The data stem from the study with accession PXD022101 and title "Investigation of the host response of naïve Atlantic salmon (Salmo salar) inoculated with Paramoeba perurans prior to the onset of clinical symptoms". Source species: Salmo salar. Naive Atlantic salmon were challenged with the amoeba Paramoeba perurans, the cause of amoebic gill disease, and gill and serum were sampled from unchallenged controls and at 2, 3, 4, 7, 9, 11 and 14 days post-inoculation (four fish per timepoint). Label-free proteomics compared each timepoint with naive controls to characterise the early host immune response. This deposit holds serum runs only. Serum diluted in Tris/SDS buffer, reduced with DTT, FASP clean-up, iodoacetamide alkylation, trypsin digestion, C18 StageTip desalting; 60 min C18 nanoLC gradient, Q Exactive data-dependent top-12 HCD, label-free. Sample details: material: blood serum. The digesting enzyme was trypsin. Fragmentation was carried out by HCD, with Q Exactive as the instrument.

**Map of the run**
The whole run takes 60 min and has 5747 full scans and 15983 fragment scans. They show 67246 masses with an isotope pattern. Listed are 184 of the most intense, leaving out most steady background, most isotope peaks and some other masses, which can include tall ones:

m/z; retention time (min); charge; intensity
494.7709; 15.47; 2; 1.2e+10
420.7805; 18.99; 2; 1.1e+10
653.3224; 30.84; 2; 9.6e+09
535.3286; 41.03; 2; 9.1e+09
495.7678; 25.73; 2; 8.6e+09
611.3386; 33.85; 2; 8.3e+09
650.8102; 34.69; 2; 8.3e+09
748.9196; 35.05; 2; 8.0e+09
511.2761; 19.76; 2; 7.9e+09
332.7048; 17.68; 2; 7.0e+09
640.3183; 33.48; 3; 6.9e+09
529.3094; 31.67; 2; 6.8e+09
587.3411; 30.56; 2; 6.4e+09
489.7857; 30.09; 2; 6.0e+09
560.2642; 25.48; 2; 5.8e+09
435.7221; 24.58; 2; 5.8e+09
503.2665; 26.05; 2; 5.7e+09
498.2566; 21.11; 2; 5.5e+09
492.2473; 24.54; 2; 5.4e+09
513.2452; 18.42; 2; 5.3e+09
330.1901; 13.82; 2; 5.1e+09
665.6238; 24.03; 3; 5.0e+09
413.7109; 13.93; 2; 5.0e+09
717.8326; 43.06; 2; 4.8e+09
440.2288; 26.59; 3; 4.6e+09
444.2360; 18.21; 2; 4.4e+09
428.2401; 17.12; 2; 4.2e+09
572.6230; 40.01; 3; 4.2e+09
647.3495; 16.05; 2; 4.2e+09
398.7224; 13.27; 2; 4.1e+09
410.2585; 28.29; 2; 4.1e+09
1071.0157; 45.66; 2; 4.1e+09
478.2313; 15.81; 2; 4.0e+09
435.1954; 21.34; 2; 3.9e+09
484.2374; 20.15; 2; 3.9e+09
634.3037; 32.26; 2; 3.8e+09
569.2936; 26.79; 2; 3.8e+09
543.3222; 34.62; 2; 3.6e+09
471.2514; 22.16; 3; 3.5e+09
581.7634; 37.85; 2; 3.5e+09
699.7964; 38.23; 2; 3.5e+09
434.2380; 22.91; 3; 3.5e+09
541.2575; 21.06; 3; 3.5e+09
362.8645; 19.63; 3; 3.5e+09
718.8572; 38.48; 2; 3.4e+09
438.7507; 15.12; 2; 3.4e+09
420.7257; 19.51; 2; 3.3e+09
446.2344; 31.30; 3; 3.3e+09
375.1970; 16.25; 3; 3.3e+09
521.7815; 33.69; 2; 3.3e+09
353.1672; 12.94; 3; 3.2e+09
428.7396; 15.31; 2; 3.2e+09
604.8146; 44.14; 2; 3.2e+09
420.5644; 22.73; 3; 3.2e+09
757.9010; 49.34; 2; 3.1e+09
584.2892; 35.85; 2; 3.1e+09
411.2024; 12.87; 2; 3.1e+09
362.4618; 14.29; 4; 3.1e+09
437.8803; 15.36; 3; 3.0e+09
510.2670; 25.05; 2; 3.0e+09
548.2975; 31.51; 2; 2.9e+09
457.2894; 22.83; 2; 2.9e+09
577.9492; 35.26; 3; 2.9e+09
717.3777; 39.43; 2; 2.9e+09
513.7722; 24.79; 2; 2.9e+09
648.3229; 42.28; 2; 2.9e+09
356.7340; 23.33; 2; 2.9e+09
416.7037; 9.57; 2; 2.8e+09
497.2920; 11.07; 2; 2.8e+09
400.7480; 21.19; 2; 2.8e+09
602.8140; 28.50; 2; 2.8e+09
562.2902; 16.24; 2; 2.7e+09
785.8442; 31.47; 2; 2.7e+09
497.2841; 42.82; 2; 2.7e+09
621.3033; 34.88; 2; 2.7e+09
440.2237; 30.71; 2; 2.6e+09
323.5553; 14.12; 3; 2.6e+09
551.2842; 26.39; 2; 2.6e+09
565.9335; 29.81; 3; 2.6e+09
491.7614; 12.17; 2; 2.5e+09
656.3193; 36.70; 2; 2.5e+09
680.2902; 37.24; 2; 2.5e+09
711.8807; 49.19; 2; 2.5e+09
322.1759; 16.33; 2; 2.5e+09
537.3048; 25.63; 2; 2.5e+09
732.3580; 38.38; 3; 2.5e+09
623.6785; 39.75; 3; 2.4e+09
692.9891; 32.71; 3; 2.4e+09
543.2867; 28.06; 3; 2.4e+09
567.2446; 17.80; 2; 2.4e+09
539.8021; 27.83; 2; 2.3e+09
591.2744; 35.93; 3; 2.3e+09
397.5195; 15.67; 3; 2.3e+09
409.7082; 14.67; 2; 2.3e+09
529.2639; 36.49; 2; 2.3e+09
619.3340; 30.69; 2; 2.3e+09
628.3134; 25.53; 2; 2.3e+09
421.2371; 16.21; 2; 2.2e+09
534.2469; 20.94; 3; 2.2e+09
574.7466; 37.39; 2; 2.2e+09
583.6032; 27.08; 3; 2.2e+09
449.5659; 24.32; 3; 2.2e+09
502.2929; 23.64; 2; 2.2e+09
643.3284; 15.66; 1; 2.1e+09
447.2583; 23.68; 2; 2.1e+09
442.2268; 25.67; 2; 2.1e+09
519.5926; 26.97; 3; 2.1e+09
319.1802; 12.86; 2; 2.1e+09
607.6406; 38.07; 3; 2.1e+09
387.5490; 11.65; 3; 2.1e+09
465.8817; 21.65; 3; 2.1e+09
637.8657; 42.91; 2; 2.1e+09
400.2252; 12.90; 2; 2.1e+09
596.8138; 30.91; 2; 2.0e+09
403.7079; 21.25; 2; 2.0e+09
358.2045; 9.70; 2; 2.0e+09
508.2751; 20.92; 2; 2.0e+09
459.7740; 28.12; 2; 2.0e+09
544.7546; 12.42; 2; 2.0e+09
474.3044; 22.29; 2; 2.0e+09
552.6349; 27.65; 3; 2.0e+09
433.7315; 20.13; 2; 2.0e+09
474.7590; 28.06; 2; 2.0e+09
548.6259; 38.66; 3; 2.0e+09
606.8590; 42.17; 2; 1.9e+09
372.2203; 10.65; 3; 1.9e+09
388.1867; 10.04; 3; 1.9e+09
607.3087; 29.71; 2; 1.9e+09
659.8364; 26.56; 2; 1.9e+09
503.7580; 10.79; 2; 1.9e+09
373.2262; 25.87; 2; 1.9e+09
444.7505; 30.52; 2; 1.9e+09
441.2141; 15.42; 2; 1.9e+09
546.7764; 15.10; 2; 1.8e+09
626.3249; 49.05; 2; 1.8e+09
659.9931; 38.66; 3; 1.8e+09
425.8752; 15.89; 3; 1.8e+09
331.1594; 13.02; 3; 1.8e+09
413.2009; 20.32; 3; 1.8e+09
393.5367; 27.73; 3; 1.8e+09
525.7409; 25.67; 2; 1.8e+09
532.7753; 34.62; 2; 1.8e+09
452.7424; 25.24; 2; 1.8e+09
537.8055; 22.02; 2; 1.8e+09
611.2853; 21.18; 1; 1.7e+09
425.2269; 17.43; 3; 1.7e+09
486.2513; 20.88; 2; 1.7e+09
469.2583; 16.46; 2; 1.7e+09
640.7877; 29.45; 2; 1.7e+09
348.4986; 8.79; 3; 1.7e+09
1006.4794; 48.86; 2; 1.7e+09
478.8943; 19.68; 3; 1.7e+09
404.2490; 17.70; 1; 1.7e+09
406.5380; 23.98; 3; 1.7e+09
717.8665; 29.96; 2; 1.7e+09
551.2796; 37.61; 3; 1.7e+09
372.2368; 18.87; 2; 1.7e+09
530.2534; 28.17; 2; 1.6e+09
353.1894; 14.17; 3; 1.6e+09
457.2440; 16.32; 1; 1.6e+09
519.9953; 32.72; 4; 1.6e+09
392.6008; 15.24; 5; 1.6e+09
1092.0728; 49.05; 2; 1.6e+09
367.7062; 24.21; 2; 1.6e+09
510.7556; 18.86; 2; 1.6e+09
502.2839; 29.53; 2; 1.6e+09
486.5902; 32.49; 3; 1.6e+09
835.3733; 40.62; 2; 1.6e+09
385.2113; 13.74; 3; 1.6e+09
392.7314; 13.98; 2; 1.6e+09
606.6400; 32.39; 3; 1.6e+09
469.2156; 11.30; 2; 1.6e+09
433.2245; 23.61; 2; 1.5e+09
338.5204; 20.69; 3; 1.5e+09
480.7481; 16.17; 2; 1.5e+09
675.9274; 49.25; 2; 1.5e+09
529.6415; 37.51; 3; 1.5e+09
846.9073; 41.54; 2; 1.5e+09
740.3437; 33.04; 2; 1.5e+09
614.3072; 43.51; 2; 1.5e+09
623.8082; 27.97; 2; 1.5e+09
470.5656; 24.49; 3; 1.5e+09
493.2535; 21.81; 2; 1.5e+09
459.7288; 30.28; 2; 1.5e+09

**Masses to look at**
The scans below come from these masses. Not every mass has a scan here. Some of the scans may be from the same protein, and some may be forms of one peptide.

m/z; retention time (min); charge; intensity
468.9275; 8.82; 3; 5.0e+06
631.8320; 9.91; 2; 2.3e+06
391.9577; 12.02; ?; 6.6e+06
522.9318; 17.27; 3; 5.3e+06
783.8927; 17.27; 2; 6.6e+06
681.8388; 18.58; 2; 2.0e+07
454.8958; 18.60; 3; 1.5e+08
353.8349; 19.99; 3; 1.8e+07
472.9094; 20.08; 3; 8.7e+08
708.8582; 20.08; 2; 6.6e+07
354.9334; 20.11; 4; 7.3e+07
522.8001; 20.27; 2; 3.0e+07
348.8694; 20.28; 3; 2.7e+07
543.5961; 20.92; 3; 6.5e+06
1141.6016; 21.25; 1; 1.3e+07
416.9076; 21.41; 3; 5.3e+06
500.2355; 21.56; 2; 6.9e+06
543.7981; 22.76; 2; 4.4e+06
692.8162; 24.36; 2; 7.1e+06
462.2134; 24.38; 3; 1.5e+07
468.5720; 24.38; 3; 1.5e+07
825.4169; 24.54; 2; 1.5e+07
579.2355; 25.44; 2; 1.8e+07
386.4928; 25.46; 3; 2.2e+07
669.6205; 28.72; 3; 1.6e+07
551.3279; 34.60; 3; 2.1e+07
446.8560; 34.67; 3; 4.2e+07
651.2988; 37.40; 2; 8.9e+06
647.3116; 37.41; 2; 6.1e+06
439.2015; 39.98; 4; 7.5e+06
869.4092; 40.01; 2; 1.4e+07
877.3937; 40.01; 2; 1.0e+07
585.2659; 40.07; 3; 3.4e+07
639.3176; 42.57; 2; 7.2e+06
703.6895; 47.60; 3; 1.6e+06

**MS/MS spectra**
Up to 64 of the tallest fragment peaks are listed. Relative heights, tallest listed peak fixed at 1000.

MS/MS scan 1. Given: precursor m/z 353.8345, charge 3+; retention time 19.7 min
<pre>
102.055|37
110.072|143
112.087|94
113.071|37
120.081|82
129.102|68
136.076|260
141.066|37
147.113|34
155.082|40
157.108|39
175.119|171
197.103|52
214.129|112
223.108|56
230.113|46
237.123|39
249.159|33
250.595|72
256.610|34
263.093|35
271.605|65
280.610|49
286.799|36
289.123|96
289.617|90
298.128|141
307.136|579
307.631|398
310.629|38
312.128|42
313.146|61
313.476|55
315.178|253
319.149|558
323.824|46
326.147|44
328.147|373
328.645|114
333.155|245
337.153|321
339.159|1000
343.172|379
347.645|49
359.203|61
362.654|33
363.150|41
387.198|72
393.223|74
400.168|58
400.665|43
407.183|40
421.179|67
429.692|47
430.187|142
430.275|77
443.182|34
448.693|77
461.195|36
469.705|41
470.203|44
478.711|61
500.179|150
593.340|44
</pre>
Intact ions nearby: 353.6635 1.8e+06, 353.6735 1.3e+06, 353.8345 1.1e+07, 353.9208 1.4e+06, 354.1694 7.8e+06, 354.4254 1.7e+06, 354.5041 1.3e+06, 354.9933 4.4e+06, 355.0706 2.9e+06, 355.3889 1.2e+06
Candidate: RTELEAFR, carrying a calcium ion in place of two protons (+37.947 Da) at an undetermined site - 0.85; another sequence or form - 0.15
Fragment assignments:
mz,ion
102.06,imm E
112.09,imm R-NH3
120.08,imm F
157.11,y1-H2O
175.12,y1
271.61,y4-H2O²⁺
280.61,y4²⁺
328.15,y5-H2O²⁺
337.15,y5²⁺
359.20,a3
387.20,b3
393.22,y3

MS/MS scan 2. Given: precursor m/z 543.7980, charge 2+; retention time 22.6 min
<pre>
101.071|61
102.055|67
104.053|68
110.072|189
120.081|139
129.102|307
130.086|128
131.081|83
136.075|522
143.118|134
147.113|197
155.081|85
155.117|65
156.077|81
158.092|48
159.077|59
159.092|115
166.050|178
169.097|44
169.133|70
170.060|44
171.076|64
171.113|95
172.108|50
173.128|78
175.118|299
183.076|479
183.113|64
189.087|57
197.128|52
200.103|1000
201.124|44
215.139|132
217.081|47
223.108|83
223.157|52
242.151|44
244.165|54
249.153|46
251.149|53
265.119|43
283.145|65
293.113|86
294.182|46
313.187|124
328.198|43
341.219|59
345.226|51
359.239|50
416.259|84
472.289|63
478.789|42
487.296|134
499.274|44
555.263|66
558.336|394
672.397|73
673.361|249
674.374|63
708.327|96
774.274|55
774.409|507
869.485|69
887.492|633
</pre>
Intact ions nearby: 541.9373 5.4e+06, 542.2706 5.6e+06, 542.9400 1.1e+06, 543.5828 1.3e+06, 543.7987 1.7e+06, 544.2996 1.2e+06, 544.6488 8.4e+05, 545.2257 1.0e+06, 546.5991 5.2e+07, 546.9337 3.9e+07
Candidate: AQLTDAAAAVR - 0.99
Fragment assignments:
mz,ion
101.07,imm Q
143.12,int. AV-CO
158.09,y1-NH3
171.11,int. AV
172.11,a2
175.12,y1
183.08,b2-NH3
189.09,int. TD-CO
197.13,int. LT-H2O
200.10,b2
215.14,int. LT
217.08,int. TD
242.15,int. QL
313.19,b3
328.20,y3-NH3
345.23,y3
416.26,y4
487.30,y5
499.27,y10-H2O²⁺
558.34,y6
673.36,y7
774.41,y8
869.49,y9-H2O
887.49,y9

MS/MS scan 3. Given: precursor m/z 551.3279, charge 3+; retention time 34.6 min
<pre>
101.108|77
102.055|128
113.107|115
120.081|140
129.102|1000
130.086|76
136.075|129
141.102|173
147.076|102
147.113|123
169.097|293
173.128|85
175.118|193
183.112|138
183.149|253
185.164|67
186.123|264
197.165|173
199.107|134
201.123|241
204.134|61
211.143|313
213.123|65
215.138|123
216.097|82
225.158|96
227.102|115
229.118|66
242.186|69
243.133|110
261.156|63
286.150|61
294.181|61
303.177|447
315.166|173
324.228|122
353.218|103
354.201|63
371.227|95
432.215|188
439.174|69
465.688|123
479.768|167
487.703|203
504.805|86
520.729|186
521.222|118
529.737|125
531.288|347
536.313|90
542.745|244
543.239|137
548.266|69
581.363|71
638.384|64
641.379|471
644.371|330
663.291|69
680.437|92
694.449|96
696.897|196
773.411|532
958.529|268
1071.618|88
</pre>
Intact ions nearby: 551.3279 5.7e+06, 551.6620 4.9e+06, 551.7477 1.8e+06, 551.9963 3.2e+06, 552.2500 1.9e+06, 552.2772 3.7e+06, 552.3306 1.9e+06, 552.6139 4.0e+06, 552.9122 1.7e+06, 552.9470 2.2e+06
Candidate: KLEPLIK[Carbamidomethyl]EIVEQR - 0.90
Fragment assignments:
mz,ion
101.11,a1
102.06,imm E
175.12,y1
225.16,b2-NH3
242.19,b2
286.15,y2-NH3
303.18,y2
324.23,int. PLI
353.22,b3-H2O
354.20,b3-NH3
371.23,b3
432.22,y3
479.77,y7²⁺
504.81,b8²⁺
531.29,y4
536.31,y8²⁺
581.36,b5
638.38,int. PLIK[Carbamidomethyl]E
641.38,y10²⁺
644.37,y5
694.45,b6
696.90,y11-H2O²⁺
773.41,y6
958.53,y7
1071.62,y8

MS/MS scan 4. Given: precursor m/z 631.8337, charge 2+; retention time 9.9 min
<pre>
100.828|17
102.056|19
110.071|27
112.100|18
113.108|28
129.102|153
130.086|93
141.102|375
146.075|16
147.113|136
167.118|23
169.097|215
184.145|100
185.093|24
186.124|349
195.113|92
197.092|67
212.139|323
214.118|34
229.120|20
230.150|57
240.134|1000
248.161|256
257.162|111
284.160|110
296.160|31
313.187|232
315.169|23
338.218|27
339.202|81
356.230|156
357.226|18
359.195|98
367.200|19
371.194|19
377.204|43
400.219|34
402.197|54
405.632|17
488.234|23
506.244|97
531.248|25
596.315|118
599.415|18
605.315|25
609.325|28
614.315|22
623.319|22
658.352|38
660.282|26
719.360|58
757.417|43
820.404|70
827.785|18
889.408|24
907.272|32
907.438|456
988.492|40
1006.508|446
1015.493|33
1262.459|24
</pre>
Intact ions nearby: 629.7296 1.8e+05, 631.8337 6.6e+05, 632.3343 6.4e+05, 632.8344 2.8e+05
Candidate: AK[Carbamidomethyl]VSTNVEETK - 0.75; another sequence or form - 0.25
Fragment assignments:
mz,ion
102.06,imm E
129.10,y1-H2O
130.09,y1-NH3
147.11,y1
186.12,int. NV-CO
214.12,int. NV
229.12,int. VE
230.15,y2-H2O
240.13,b2-NH3
248.16,y2
257.16,b2
315.17,int. TNV
338.22,b3-H2O
339.20,b3-NH3
356.23,b3
359.20,y3-H2O
377.20,y3
402.20,y7-NH3²⁺
488.23,y4-H2O
506.24,y4
596.32,y10²⁺
605.32,y5
623.32,parent-NH3²⁺
658.35,b6
719.36,y6
757.42,b7
820.40,y7
907.44,y8
988.49,y9-H2O
1006.51,y9

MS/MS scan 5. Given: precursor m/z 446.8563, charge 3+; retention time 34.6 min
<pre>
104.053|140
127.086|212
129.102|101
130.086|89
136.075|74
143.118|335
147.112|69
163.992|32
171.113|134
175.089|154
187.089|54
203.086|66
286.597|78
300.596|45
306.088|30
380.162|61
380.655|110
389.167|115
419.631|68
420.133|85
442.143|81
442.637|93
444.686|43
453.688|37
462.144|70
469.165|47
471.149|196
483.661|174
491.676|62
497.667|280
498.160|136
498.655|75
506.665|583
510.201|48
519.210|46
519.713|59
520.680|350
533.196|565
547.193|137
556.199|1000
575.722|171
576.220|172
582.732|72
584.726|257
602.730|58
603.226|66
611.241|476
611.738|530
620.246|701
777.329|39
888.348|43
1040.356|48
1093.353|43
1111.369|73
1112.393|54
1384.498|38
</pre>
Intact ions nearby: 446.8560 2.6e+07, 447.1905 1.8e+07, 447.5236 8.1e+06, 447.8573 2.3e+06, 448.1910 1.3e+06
Candidate: none found

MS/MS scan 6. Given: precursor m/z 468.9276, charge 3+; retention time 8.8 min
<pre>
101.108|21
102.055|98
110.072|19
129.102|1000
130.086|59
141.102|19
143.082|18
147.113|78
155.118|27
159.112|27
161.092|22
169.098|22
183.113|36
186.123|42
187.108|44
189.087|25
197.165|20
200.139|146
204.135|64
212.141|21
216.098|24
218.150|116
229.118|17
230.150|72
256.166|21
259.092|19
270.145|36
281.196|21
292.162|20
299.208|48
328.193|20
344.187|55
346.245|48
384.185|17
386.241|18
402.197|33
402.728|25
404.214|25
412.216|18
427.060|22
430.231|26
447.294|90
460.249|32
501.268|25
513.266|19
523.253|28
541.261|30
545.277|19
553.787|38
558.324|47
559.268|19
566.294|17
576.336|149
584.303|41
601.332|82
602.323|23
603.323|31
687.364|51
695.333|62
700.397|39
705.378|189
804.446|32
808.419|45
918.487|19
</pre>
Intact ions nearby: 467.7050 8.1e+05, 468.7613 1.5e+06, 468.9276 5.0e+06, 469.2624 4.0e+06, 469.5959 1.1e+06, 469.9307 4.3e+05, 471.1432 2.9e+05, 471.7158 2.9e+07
Candidate: AKVSTNVEETKAK - 0.99
Fragment assignments:
mz,ion
101.11,imm K
102.06,imm E
129.10,y1-H2O
130.09,y1-NH3
141.10,b3-H2O²⁺
147.11,y1
159.11,int. VS-CO
161.09,int. ST-CO
169.10,int. VS-H2O
183.11,b2-NH3
187.11,int. VS
189.09,int. ST
200.14,b2
212.14,int. TK-H2O
216.10,int. TN
218.15,y2
229.12,int. VE
230.15,int. TK
259.09,int. EE
281.20,b3-H2O
292.16,b6-H2O²⁺
299.21,b3
344.19,y6-H2O²⁺
346.25,y3
386.24,b4
402.20,int. VSTN
402.73,y7²⁺
430.23,int. ETKA
447.29,y4
501.27,y9-H2O²⁺
545.28,y10-NH3²⁺
553.79,y10²⁺
558.32,y5-H2O
576.34,y5
584.30,b6-NH3
601.33,b6
603.32,y11²⁺
687.36,y6-H2O
700.40,b7
705.38,y6
804.45,y7
918.49,y8

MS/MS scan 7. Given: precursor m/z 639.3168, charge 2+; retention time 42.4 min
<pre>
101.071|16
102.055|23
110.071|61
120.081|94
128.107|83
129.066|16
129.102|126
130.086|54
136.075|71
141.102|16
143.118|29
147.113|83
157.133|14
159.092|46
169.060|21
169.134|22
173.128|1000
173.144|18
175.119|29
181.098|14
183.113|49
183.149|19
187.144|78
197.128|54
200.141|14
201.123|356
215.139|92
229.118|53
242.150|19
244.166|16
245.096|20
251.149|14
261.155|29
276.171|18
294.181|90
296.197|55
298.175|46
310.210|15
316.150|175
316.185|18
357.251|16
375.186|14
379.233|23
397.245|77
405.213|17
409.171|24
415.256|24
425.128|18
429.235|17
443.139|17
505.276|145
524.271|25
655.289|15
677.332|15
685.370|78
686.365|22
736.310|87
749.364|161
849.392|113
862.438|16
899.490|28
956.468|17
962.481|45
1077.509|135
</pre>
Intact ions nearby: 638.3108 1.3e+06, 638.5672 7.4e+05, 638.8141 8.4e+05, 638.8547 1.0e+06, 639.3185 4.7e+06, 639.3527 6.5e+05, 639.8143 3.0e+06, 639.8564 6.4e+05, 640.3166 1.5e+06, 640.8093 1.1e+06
Candidate: SIDLLD[Dehydrated]DTEFK - 0.45; SIDLLDD[Dehydrated]TEFK - 0.45; another sequence or form - 0.10
The fragments leave the site open.
Fragment assignments (top candidate):
mz,ion
102.06,imm E
120.08,imm F
129.10,y1-H2O
130.09,y1-NH3
147.11,y1
173.13,a2
183.11,b2-H2O
201.12,b2
229.12,int. ID
276.17,y2-H2O
294.18,y2
316.15,b3
405.21,y3-H2O
429.24,b4
443.14,int. D[Dehydrated]DTE
524.27,y4
736.31,y6
849.39,y7
962.48,y8
1077.51,y9

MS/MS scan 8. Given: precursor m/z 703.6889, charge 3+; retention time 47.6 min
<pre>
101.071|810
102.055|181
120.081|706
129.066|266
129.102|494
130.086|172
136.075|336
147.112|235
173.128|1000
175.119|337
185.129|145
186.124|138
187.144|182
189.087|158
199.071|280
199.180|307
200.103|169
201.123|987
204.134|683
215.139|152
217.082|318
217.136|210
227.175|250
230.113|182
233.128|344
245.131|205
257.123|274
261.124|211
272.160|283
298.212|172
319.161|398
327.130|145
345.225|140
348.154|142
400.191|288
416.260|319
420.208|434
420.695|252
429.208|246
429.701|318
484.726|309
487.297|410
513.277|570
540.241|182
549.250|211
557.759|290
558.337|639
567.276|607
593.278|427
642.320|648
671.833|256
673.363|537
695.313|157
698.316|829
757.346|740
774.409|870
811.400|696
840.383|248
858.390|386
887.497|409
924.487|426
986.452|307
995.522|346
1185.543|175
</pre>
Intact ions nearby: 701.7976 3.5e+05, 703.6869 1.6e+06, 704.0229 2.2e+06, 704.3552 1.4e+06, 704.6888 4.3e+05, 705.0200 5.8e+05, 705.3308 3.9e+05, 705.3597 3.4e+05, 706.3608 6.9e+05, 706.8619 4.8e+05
Relative to scan 2, the neutral mass is about 1022.46 Da heavier. Recurring here: scan 2's y1, y3, y4, y5, y6, y7, y8 and y9.
Candidate: SLAPYSEAFGAQLTDAAAAVR - 0.99
Fragment assignments:
mz,ion
101.07,imm Q
102.06,imm E
120.08,imm F
136.08,imm Y
173.13,a2
175.12,y1
201.12,b2
257.12,int. GAQ
272.16,b3
345.23,y3
348.15,int. PYS
416.26,y4
487.30,y5
558.34,y6
673.36,y7
774.41,y8
887.50,y9

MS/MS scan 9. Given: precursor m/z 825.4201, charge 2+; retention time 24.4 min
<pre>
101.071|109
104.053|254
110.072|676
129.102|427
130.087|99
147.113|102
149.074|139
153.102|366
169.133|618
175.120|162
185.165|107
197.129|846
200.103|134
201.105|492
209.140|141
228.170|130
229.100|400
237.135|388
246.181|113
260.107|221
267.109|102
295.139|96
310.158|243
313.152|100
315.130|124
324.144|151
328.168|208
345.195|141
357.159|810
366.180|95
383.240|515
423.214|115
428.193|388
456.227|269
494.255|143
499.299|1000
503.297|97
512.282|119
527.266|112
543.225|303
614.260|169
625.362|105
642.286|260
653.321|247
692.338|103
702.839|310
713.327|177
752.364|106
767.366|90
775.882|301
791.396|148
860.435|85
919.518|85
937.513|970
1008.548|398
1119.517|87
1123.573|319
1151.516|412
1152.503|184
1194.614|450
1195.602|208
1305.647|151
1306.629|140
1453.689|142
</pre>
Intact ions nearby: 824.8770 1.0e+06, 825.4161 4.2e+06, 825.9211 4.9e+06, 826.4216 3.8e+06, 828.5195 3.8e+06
Candidate: VPMQADAPSQLEHVK - 0.99
Fragment assignments:
mz,ion
101.07,imm Q
104.05,imm M
110.07,imm H
129.10,y1-H2O
130.09,y1-NH3
147.11,y1
169.13,a2
197.13,b2
200.10,int. QA
201.11,int. PM-CO
209.14,int. HV-CO
228.17,y2-H2O
229.10,int. PM
237.14,int. HV
246.18,y2
260.11,int. MQ
267.11,int. EH
295.14,int. PSQ-H2O
310.16,b3-H2O
313.15,int. PSQ
315.13,int. QAD
328.17,b3
357.16,int. PMQ
366.18,int. EHV
383.24,y3
428.19,int. PMQA
456.23,b4
512.28,y4
527.27,b5
543.23,int. PMQAD
614.26,int. PMQADA
625.36,y5
642.29,b6
653.32,y12-NH3²⁺
692.34,int. PSQLEH
702.84,b13²⁺
713.33,b7
752.36,b14²⁺
767.37,y14-NH3²⁺
775.88,y14²⁺
937.51,y8
1008.55,y9
1123.57,y10
1194.61,y11
1305.65,y12-NH3

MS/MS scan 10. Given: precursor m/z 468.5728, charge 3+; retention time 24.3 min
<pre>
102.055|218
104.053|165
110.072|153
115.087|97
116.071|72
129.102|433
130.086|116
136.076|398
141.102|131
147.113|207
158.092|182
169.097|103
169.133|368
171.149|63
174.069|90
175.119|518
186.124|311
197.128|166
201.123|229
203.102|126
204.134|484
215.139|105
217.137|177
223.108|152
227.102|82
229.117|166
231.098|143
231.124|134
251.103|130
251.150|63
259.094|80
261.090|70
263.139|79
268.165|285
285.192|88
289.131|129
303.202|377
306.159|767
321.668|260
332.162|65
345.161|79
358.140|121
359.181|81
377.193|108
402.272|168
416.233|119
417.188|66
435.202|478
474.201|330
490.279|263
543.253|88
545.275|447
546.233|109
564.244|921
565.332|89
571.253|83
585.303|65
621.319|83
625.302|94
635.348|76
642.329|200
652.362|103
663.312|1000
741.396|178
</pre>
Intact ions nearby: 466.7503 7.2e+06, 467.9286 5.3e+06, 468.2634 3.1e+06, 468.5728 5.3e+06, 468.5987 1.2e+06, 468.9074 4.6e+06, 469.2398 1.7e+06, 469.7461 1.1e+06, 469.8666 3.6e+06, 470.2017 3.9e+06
Candidate: VK[Carbamidomethyl]MEPVVEEMR - 0.50; [Carbamidomethyl]-VKMEPVVEEMR - 0.25; another sequence or form - 0.25
The fragments leave the site open.
Fragment assignments (top candidate):
mz,ion
102.06,imm E
104.05,imm M
158.09,y1-NH3
169.13,int. PV-CO
175.12,y1
197.13,int. PV
201.12,int. VE-CO
227.10,int. EP
229.12,int. VE
231.10,int. EE-CO
259.09,int. EE
261.09,int. ME
268.17,b2-NH3
285.19,b2
289.13,y2-NH3
306.16,y2
321.67,b5²⁺
332.16,y5²⁺
358.14,int. MEP
416.23,b3
417.19,y3-H2O
435.20,y3
545.28,b4
546.23,y4-H2O
564.24,y4
625.30,b5-NH3
642.33,b5
663.31,y5
741.40,b6

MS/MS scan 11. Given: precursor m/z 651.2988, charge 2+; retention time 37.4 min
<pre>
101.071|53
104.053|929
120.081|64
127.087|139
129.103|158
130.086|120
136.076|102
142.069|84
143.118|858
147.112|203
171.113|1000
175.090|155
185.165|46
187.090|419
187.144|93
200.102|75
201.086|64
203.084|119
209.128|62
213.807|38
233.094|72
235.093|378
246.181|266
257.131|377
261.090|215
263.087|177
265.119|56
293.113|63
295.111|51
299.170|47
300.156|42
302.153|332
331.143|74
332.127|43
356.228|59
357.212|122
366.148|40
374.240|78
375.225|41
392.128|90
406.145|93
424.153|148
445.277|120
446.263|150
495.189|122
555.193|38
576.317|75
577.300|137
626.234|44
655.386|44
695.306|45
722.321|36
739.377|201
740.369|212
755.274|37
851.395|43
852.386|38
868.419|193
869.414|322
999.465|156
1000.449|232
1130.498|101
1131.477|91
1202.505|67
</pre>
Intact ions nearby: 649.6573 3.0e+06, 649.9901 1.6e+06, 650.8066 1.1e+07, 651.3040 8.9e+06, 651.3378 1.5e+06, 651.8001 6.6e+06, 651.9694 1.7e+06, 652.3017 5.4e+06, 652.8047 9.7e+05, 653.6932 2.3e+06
Candidate: VAMMEYMAQ[Deamidated]VK - 0.60; another sequence or form - 0.40
Fragment assignments:
mz,ion
104.05,imm M
129.10,y1-H2O
130.09,y1-NH3
136.08,imm Y
143.12,a2
147.11,y1
171.11,b2
175.09,int. AM-CO
201.09,int. AQ[Deamidated]
203.08,int. AM
233.09,int. ME-CO
235.09,int. MM-CO
246.18,y2
261.09,int. ME
263.09,int. MM
265.12,int. EY-CO
293.11,int. EY
295.11,int. YM
300.16,int. AQ[Deamidated]V
302.15,b3
332.13,int. MAQ[Deamidated]
357.21,y3-H2O
366.15,int. YMA
375.23,y3
392.13,int. MME
406.15,int. MEY-H2O
424.15,int. MEY
446.26,y4
495.19,int. EYMA
555.19,int. MMEY
577.30,y5
740.37,y6
851.40,y7-H2O
852.39,y7-NH3
869.41,y7
1000.45,y8
1131.48,y9

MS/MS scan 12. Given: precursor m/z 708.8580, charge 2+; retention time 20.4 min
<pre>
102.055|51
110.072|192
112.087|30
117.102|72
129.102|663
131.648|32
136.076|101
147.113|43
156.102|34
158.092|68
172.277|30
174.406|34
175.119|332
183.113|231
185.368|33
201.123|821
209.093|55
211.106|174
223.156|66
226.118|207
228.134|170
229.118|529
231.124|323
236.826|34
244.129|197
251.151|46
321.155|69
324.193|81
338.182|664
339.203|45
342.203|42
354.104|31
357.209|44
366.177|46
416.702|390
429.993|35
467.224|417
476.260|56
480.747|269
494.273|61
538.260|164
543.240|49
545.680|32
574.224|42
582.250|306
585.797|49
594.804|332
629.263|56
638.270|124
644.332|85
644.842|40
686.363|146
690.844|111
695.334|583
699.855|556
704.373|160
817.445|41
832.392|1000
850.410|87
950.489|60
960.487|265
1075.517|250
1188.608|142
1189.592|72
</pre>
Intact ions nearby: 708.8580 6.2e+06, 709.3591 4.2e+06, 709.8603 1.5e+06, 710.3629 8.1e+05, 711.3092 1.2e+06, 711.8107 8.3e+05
Candidate: EVLDKHIDEYR - 0.99
Fragment assignments:
mz,ion
102.06,a1
110.07,imm H
112.09,imm R-NH3
136.08,imm Y
158.09,y1-NH3
175.12,y1
201.12,a2
211.11,b2-H2O
223.16,int. HI-CO
229.12,b2
244.13,int. DK
251.15,int. HI
321.16,y2-NH3
324.19,b3-H2O
338.18,y2
342.20,b3
366.18,int. HID
416.70,y6²⁺
467.22,y3
480.75,y7²⁺
494.27,int. LDKH
538.26,y8²⁺
582.25,y4
585.80,y9-H2O²⁺
594.80,y9²⁺
644.33,y10²⁺
695.33,y5
699.86,parent-H2O²⁺
704.37,b6-H2O
832.39,y6
950.49,b8
960.49,y7
1075.52,y8
1188.61,y9

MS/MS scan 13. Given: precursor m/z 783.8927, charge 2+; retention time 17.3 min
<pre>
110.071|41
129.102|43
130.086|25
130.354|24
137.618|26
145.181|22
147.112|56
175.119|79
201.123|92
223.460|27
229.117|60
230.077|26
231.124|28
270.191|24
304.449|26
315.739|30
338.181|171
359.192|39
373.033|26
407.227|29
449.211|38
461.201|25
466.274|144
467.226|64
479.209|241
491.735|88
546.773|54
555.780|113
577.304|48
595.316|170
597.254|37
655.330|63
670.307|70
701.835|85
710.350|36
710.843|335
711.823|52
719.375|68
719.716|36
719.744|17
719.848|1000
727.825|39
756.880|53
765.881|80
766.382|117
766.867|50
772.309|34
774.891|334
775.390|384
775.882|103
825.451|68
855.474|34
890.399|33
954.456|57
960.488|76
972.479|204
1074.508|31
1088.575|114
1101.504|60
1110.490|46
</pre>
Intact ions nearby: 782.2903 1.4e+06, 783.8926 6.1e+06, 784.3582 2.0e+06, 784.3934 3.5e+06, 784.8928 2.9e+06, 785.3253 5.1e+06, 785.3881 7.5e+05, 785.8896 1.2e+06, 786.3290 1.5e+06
Candidate: EVLDKHIDEYRK with a sodium ion in place of a proton (+21.982 Da) (unlocalised) - 0.90
Fragment assignments:
mz,ion
110.07,imm H
129.10,y1-H2O
130.09,y1-NH3
147.11,y1
201.12,a2
229.12,b2
449.21,int. EYR
461.20,b4-H2O
466.27,y3
479.21,b4
577.30,y4-H2O
595.32,y4
701.84,b11-H2O²⁺
710.35,y5
710.84,b11²⁺
719.38,y11²⁺
774.89,parent-H2O²⁺
775.39,parent-NH3²⁺
954.46,b8-H2O
960.49,y7
972.48,b8
1088.58,y8
1101.50,b9

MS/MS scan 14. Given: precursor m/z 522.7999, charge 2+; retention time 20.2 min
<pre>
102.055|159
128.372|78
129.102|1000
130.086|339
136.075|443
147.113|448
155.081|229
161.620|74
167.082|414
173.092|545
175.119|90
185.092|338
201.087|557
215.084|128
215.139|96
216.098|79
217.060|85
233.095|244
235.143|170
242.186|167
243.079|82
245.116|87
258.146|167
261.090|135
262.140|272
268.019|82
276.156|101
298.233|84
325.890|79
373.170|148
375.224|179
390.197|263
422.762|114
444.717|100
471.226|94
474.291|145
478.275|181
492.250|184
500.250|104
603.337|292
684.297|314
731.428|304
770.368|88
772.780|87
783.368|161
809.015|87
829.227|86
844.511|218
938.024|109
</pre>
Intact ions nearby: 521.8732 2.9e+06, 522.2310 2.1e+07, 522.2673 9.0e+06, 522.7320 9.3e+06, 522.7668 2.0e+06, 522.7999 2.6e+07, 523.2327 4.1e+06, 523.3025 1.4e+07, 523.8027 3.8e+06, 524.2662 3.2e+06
Candidate: AELKEVLDK - 0.99
Fragment assignments:
mz,ion
102.06,imm E
129.10,y1-H2O
130.09,y1-NH3
147.11,y1
173.09,a2
201.09,b2
245.12,y2-NH3
262.14,y2
375.22,y3
422.76,y7²⁺
474.29,y4
478.28,y8-H2O²⁺
603.34,y5
731.43,y6
844.51,y7

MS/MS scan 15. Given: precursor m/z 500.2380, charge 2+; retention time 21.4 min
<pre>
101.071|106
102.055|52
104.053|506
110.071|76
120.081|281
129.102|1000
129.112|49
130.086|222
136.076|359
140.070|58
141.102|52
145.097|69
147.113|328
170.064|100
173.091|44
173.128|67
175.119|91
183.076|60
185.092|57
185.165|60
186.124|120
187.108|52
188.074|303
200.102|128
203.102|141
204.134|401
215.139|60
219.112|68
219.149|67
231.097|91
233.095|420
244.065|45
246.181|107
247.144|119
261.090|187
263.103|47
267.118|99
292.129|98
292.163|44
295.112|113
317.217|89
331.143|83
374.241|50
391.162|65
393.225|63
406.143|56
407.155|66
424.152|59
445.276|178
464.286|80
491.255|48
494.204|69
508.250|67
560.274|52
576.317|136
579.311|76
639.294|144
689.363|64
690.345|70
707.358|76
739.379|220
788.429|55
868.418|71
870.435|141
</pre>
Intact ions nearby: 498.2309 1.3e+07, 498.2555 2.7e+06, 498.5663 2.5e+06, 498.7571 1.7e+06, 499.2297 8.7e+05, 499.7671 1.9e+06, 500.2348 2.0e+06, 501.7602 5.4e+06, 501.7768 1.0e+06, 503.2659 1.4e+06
Candidate: MEYMAQVK - 0.99
Fragment assignments:
mz,ion
101.07,imm Q
102.06,imm E
104.05,imm M
129.10,y1-H2O
130.09,y1-NH3
136.08,imm Y
147.11,y1
233.10,a2
246.18,y2
261.09,b2
331.14,int. MAQ
374.24,y3
406.14,b3-H2O
424.15,b3
445.28,y4
494.20,int. YMAQ
576.32,y5
739.38,y6
868.42,y7

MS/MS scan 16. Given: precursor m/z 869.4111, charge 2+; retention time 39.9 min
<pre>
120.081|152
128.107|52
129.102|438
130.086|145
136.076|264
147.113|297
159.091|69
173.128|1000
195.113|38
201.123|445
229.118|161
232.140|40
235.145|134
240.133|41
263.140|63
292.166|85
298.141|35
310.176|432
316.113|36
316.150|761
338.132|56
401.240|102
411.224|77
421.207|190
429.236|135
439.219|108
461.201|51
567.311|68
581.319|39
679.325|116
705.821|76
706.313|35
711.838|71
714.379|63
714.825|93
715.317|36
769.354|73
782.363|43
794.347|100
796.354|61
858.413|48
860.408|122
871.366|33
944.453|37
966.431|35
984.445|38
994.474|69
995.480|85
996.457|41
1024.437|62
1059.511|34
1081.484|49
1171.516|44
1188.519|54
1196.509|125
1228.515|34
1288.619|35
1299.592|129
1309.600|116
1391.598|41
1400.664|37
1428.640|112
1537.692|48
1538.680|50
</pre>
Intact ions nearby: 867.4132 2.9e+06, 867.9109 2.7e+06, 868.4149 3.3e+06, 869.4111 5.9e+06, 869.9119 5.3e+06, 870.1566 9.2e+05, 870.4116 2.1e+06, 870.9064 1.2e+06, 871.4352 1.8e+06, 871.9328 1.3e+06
Candidate: SIDLLDDTEFKEYK with a sodium ion in place of a proton (+21.982 Da) (unlocalised) - 0.90
Fragment assignments:
mz,ion
120.08,imm F
129.10,y1-H2O
130.09,y1-NH3
136.08,imm Y
147.11,y1
173.13,a2
201.12,b2
229.12,int. ID
292.17,y2-H2O
298.14,b3-H2O
310.18,y2
316.15,b3
401.24,a4
411.22,b4-H2O
421.21,y3-H2O
429.24,b4
439.22,y3
567.31,y4
679.33,b6
705.82,b12-H2O²⁺
706.31,b12-NH3²⁺
711.84,y11²⁺
714.38,y5
714.83,b12²⁺
769.35,y12²⁺
794.35,b7
796.35,b13²⁺
860.41,parent-H2O²⁺
1024.44,b9
1059.51,y8
1171.52,b10
1196.51,y9
1299.59,b11
1309.60,y10
1428.64,b12
1537.69,y12

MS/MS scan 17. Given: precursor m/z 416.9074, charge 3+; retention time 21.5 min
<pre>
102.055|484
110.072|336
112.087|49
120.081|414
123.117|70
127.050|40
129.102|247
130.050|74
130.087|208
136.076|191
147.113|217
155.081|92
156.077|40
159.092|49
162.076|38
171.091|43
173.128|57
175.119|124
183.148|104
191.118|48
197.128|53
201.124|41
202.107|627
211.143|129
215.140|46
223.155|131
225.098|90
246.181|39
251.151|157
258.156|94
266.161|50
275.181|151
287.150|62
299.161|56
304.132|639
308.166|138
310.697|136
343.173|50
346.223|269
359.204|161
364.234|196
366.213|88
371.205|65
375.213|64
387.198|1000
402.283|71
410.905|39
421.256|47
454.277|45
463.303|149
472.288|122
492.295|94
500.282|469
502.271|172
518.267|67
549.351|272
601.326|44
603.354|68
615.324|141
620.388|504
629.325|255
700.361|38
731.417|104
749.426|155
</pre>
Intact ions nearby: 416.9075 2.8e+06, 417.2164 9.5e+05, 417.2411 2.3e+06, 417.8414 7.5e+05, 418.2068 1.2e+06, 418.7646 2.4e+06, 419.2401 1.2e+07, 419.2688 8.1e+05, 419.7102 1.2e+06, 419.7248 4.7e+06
Candidate: RTELEAFRVK - 0.99
Fragment assignments:
mz,ion
102.06,imm E
112.09,imm R-NH3
120.08,imm F
129.10,y1-H2O
130.09,y1-NH3
147.11,y1
246.18,y2
258.16,b2
275.18,y4²⁺
310.70,y5²⁺
359.20,a3
366.21,y6-H2O²⁺
375.21,int. AFR
387.20,b3
402.28,y3
410.91,parent-H2O³⁺
472.29,a4
500.28,b4
502.27,b8²⁺
549.35,y4
601.33,a5
620.39,y5
629.33,b5
700.36,b6
731.42,y6-H2O
749.43,y6

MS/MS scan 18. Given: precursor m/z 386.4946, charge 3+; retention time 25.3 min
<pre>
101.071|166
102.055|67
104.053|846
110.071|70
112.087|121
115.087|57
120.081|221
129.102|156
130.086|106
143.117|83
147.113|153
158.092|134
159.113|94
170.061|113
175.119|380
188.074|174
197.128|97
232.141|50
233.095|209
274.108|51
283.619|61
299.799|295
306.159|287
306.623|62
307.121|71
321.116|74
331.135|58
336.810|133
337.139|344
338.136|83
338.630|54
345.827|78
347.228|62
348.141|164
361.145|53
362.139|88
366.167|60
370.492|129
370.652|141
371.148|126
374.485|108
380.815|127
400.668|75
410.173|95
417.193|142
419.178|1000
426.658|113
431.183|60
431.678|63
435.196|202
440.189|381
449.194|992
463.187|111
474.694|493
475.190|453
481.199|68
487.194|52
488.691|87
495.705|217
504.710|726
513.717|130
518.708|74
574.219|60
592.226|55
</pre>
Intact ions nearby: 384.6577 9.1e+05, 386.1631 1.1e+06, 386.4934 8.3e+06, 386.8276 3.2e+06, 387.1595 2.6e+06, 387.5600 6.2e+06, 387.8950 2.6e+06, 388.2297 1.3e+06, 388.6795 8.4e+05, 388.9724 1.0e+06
Candidate: MEPVVEEMR plus a potassium ion in place of a proton (+37.956 Da), site not determined - 0.90
Fragment assignments:
mz,ion
102.06,imm E
104.05,imm M
112.09,imm R-NH3
158.09,y1-NH3
175.12,y1
233.10,a2
299.80,y7³⁺
306.16,y2
380.82,parent-NH3³⁺
400.67,y6²⁺
417.19,y3-H2O
435.20,y3
440.19,y7-H2O²⁺
449.19,y7²⁺
504.71,y8-H2O²⁺
513.72,y8²⁺

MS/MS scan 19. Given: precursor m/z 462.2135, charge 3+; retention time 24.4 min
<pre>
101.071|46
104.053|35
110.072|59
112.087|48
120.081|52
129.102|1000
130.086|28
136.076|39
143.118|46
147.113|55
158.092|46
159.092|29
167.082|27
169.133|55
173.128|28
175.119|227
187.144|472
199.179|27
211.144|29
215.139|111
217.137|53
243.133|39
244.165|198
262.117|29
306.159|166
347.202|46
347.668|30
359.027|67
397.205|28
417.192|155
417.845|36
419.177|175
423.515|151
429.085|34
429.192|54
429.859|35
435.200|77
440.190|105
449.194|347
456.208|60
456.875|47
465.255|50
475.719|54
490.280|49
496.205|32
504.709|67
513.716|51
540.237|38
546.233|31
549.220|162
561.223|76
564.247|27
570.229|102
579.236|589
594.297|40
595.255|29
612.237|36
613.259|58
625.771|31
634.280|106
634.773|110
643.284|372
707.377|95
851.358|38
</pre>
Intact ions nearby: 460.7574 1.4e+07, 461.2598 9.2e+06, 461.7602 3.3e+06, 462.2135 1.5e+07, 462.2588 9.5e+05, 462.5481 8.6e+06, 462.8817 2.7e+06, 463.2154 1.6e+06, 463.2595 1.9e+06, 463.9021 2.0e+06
Relative to scan 18, this peptide measures about 227.16 Da heavier. The peaks in common include that scan's y1, y2, y3, y7²⁺ and y8²⁺.
Candidate: VKMEPVVEEMR + a calcium ion in place of two protons (+37.947 Da) (site open) - 0.90
Fragment assignments:
mz,ion
104.05,imm M
112.09,imm R-NH3
158.09,y1-NH3
175.12,y1
211.14,b2-NH3
306.16,y2
417.19,y3-H2O
429.19,y10³⁺
435.20,y3
440.19,y7-H2O²⁺
449.19,y7²⁺
456.21,parent-H2O³⁺
475.72,b8²⁺
504.71,y8-H2O²⁺
513.72,y8²⁺
540.24,b9²⁺
570.23,y9-H2O²⁺
579.24,y9²⁺
634.28,y10-H2O²⁺
634.77,y10-NH3²⁺
643.28,y10²⁺

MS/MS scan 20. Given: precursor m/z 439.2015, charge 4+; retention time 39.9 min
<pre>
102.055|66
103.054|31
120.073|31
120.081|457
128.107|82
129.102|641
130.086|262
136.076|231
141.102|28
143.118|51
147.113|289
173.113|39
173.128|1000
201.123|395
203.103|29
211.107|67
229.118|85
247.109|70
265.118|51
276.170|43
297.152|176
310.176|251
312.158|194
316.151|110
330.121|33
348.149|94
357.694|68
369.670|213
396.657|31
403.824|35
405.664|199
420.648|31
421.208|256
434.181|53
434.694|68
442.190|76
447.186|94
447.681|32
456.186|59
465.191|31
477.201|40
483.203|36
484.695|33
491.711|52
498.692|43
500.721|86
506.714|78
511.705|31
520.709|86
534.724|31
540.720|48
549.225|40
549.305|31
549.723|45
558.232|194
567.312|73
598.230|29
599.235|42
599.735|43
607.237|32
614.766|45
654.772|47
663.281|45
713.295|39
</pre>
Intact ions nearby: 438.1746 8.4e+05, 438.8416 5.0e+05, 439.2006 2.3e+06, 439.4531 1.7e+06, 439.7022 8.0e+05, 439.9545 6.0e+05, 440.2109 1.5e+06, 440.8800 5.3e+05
Against scan 16, this peptide measures about 15.97 Da heavier. Recurring here: scan 16's b2, b3, y1, y2 and y4.
Candidate: SIDLLDDTEFKEYK with a calcium ion in place of two protons (+37.947 Da); the site is not settled - 0.90
Fragment assignments:
mz,ion
102.06,imm E
120.08,imm F
129.10,y1-H2O
130.09,y1-NH3
136.08,imm Y
147.11,y1
173.13,a2
201.12,b2
211.11,y3-H2O²⁺
229.12,int. ID
276.17,int. FK
310.18,y2
316.15,b3
357.69,y5²⁺
421.21,y3-H2O
434.69,parent-H2O⁴⁺
549.23,y8²⁺
549.31,y4-H2O
549.72,y8²⁺ isotope
567.31,y4
598.23,y9-NH3²⁺
654.77,y10-NH3²⁺
663.28,y10²⁺

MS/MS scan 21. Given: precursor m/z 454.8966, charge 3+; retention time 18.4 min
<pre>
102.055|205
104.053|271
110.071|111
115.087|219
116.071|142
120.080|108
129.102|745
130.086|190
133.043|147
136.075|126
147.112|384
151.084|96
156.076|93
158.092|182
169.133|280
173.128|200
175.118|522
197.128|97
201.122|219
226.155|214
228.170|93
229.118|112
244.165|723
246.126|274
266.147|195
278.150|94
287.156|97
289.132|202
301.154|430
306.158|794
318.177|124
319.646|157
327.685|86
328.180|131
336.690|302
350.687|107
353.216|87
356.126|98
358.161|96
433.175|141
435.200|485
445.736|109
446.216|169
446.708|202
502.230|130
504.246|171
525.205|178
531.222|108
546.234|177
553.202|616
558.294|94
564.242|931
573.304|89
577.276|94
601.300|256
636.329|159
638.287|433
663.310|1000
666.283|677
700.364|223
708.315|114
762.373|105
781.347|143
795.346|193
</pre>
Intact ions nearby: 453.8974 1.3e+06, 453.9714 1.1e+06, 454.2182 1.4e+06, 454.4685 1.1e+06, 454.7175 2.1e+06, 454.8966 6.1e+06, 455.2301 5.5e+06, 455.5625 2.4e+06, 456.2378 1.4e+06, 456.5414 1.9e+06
Compared with scan 19, the neutral mass is about 21.95 Da lighter. Recurring here: scan 19's y1, y2 and y3.
Candidate: VKM[Oxidation]EPVVEEMR - 0.99
Fragment assignments:
mz,ion
102.06,imm E
104.05,imm M
158.09,y1-NH3
175.12,y1
228.17,b2
289.13,y2-NH3
301.15,b5²⁺
306.16,y2
350.69,b6²⁺
358.16,int. VEE
435.20,y3
502.23,int. KM[Oxidation]EP
504.25,b4
546.23,y4-H2O
564.24,y4
573.30,a5
601.30,b5
663.31,y5
700.36,b6
762.37,y6

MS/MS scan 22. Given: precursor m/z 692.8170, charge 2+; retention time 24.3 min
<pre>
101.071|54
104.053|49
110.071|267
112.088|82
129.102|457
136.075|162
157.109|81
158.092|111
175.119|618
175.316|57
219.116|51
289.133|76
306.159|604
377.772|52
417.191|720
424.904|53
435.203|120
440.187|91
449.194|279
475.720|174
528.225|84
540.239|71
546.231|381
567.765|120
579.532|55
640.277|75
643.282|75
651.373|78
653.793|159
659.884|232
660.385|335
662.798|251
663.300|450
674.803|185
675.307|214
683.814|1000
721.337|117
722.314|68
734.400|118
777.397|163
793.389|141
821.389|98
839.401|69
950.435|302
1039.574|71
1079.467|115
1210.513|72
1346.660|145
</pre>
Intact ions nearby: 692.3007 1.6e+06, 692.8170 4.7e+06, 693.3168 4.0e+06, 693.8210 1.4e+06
The same neutral mass as scan 19, in a different charge state and at about the same time. A modification may sit on another residue here, which would move the fragments between the two sites. Shared peaks include scan 19's b8²⁺, b9²⁺, y1, y2, y3 and y10²⁺.
Candidate: VKMEPVVEEMR with a calcium ion in place of two protons (+37.947 Da); the site is not settled - 0.90
Fragment assignments:
mz,ion
104.05,imm M
112.09,imm R-NH3
157.11,y1-H2O
158.09,y1-NH3
175.12,y1
289.13,y2-NH3
306.16,y2
417.19,y3-H2O
435.20,y3
475.72,b8²⁺
540.24,b9²⁺
546.23,y4-H2O
643.28,y10²⁺
683.81,parent-H2O²⁺
722.31,b6
793.39,a7
821.39,b7
950.44,b8
1079.47,b9
1210.51,b10

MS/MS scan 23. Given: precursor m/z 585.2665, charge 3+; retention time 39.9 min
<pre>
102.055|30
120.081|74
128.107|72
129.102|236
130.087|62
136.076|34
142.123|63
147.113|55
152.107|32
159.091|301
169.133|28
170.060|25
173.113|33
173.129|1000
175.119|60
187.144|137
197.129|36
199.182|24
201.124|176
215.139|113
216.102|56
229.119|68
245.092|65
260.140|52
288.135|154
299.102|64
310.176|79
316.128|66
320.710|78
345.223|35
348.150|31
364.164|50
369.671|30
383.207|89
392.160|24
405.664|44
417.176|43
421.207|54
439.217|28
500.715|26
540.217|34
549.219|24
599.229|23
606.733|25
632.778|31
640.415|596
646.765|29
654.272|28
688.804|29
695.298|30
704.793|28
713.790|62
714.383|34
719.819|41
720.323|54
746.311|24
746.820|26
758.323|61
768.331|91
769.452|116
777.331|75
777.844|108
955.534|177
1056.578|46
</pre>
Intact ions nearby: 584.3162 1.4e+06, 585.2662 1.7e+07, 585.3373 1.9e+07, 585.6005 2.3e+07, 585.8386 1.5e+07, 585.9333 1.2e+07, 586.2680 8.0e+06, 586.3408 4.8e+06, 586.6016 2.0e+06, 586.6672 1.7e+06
Same neutral mass as scan 20, at another charge and at about the same time. A modification may sit on another residue here, which would move the fragments between the two sites. Recurring here: that scan's b2, y1 and y2.
Candidate: SIDLLDDTEFKEYK with a calcium ion in place of two protons (+37.947 Da) (unlocalised) - 0.90
Fragment assignments:
mz,ion
102.06,imm E
120.08,imm F
129.10,y1-H2O
130.09,y1-NH3
136.08,imm Y
147.11,y1
173.13,a2
201.12,b2
310.18,y2
421.21,y3-H2O
439.22,y3
606.73,y9²⁺
654.27,y10-H2O²⁺
695.30,b6
714.38,y5
719.82,y11²⁺
720.32,y11²⁺ isotope
768.33,y12-H2O²⁺
777.33,y12²⁺

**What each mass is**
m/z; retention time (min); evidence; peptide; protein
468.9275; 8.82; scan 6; AKVSTNVEETKAK; APOA1
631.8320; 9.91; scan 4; AK[Carbamidomethyl]VSTNVEETK (uncertain); APOA1, if the peptide is right
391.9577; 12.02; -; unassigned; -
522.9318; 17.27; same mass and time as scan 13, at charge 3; EVLDKHIDEYRK with a sodium ion in place of a proton (+21.982 Da); the site is not settled; APOA1
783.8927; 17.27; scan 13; EVLDKHIDEYRK + a sodium ion in place of a proton (+21.982 Da) (site open); APOA1
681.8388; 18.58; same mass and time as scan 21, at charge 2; VKM[Oxidation]EPVVEEMR; APOA1
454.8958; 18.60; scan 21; VKM[Oxidation]EPVVEEMR; APOA1
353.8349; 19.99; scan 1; RTELEAFR with a calcium ion in place of two protons (+37.947 Da); the site is not settled; APOA1
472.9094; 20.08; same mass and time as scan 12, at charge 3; EVLDKHIDEYR; APOA1
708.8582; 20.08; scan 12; EVLDKHIDEYR; APOA1
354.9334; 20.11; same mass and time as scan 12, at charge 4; EVLDKHIDEYR; APOA1
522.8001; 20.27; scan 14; AELKEVLDK; APOA1
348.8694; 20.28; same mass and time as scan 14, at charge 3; AELKEVLDK; APOA1
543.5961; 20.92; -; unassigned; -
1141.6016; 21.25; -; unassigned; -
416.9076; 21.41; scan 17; RTELEAFRVK; APOA1
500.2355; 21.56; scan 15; MEYMAQVK; APOA1
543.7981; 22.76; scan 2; AQLTDAAAAVR; APOA1
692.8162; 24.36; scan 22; VKMEPVVEEMR plus a calcium ion in place of two protons (+37.947 Da), site not determined; APOA1
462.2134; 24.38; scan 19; VKMEPVVEEMR with a calcium ion in place of two protons (+37.947 Da) (unlocalised); APOA1
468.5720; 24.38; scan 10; VK[Carbamidomethyl]MEPVVEEMR (uncertain); APOA1, if the peptide is right
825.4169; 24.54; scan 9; VPMQADAPSQLEHVK; APOA1
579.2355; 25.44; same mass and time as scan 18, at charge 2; MEPVVEEMR with a potassium ion in place of a proton (+37.956 Da) (unlocalised); APOA1
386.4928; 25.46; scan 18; MEPVVEEMR + a potassium ion in place of a proton (+37.956 Da) (site open); APOA1
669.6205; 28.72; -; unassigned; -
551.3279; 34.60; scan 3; KLEPLIK[Carbamidomethyl]EIVEQR; APOA1
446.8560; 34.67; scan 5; unassigned; -
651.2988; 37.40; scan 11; VAMMEYMAQ[Deamidated]VK (uncertain); APOA1, if the peptide is right
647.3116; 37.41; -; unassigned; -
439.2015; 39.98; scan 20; SIDLLDDTEFKEYK with a calcium ion in place of two protons (+37.947 Da); the site is not settled; APOA1
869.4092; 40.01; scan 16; SIDLLDDTEFKEYK, carrying a sodium ion in place of a proton (+21.982 Da) at an undetermined site; APOA1
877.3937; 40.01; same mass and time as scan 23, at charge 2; SIDLLDDTEFKEYK + a calcium ion in place of two protons (+37.947 Da) (site open); APOA1
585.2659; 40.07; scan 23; SIDLLDDTEFKEYK + a calcium ion in place of two protons (+37.947 Da) (site open); APOA1
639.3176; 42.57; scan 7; SIDLLD[Dehydrated]DTEFK (site uncertain); APOA1
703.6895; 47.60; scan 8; SLAPYSEAFGAQLTDAAAAVR; APOA1

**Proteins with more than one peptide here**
- Scans 1, 2, 3, 6, 7, 8, 9, 12, 13, 14, 15, 16, 17, 18, 19, 20, 21, 22 and 23: 15 peptides of Apolipoprotein A-I (APOA1, B5XBH3). These scans cover residues 19-33, 37-44, 50-63, 83-103 and 122-182 of its 262 residues. Scans 4, 10 and 11 may belong here too.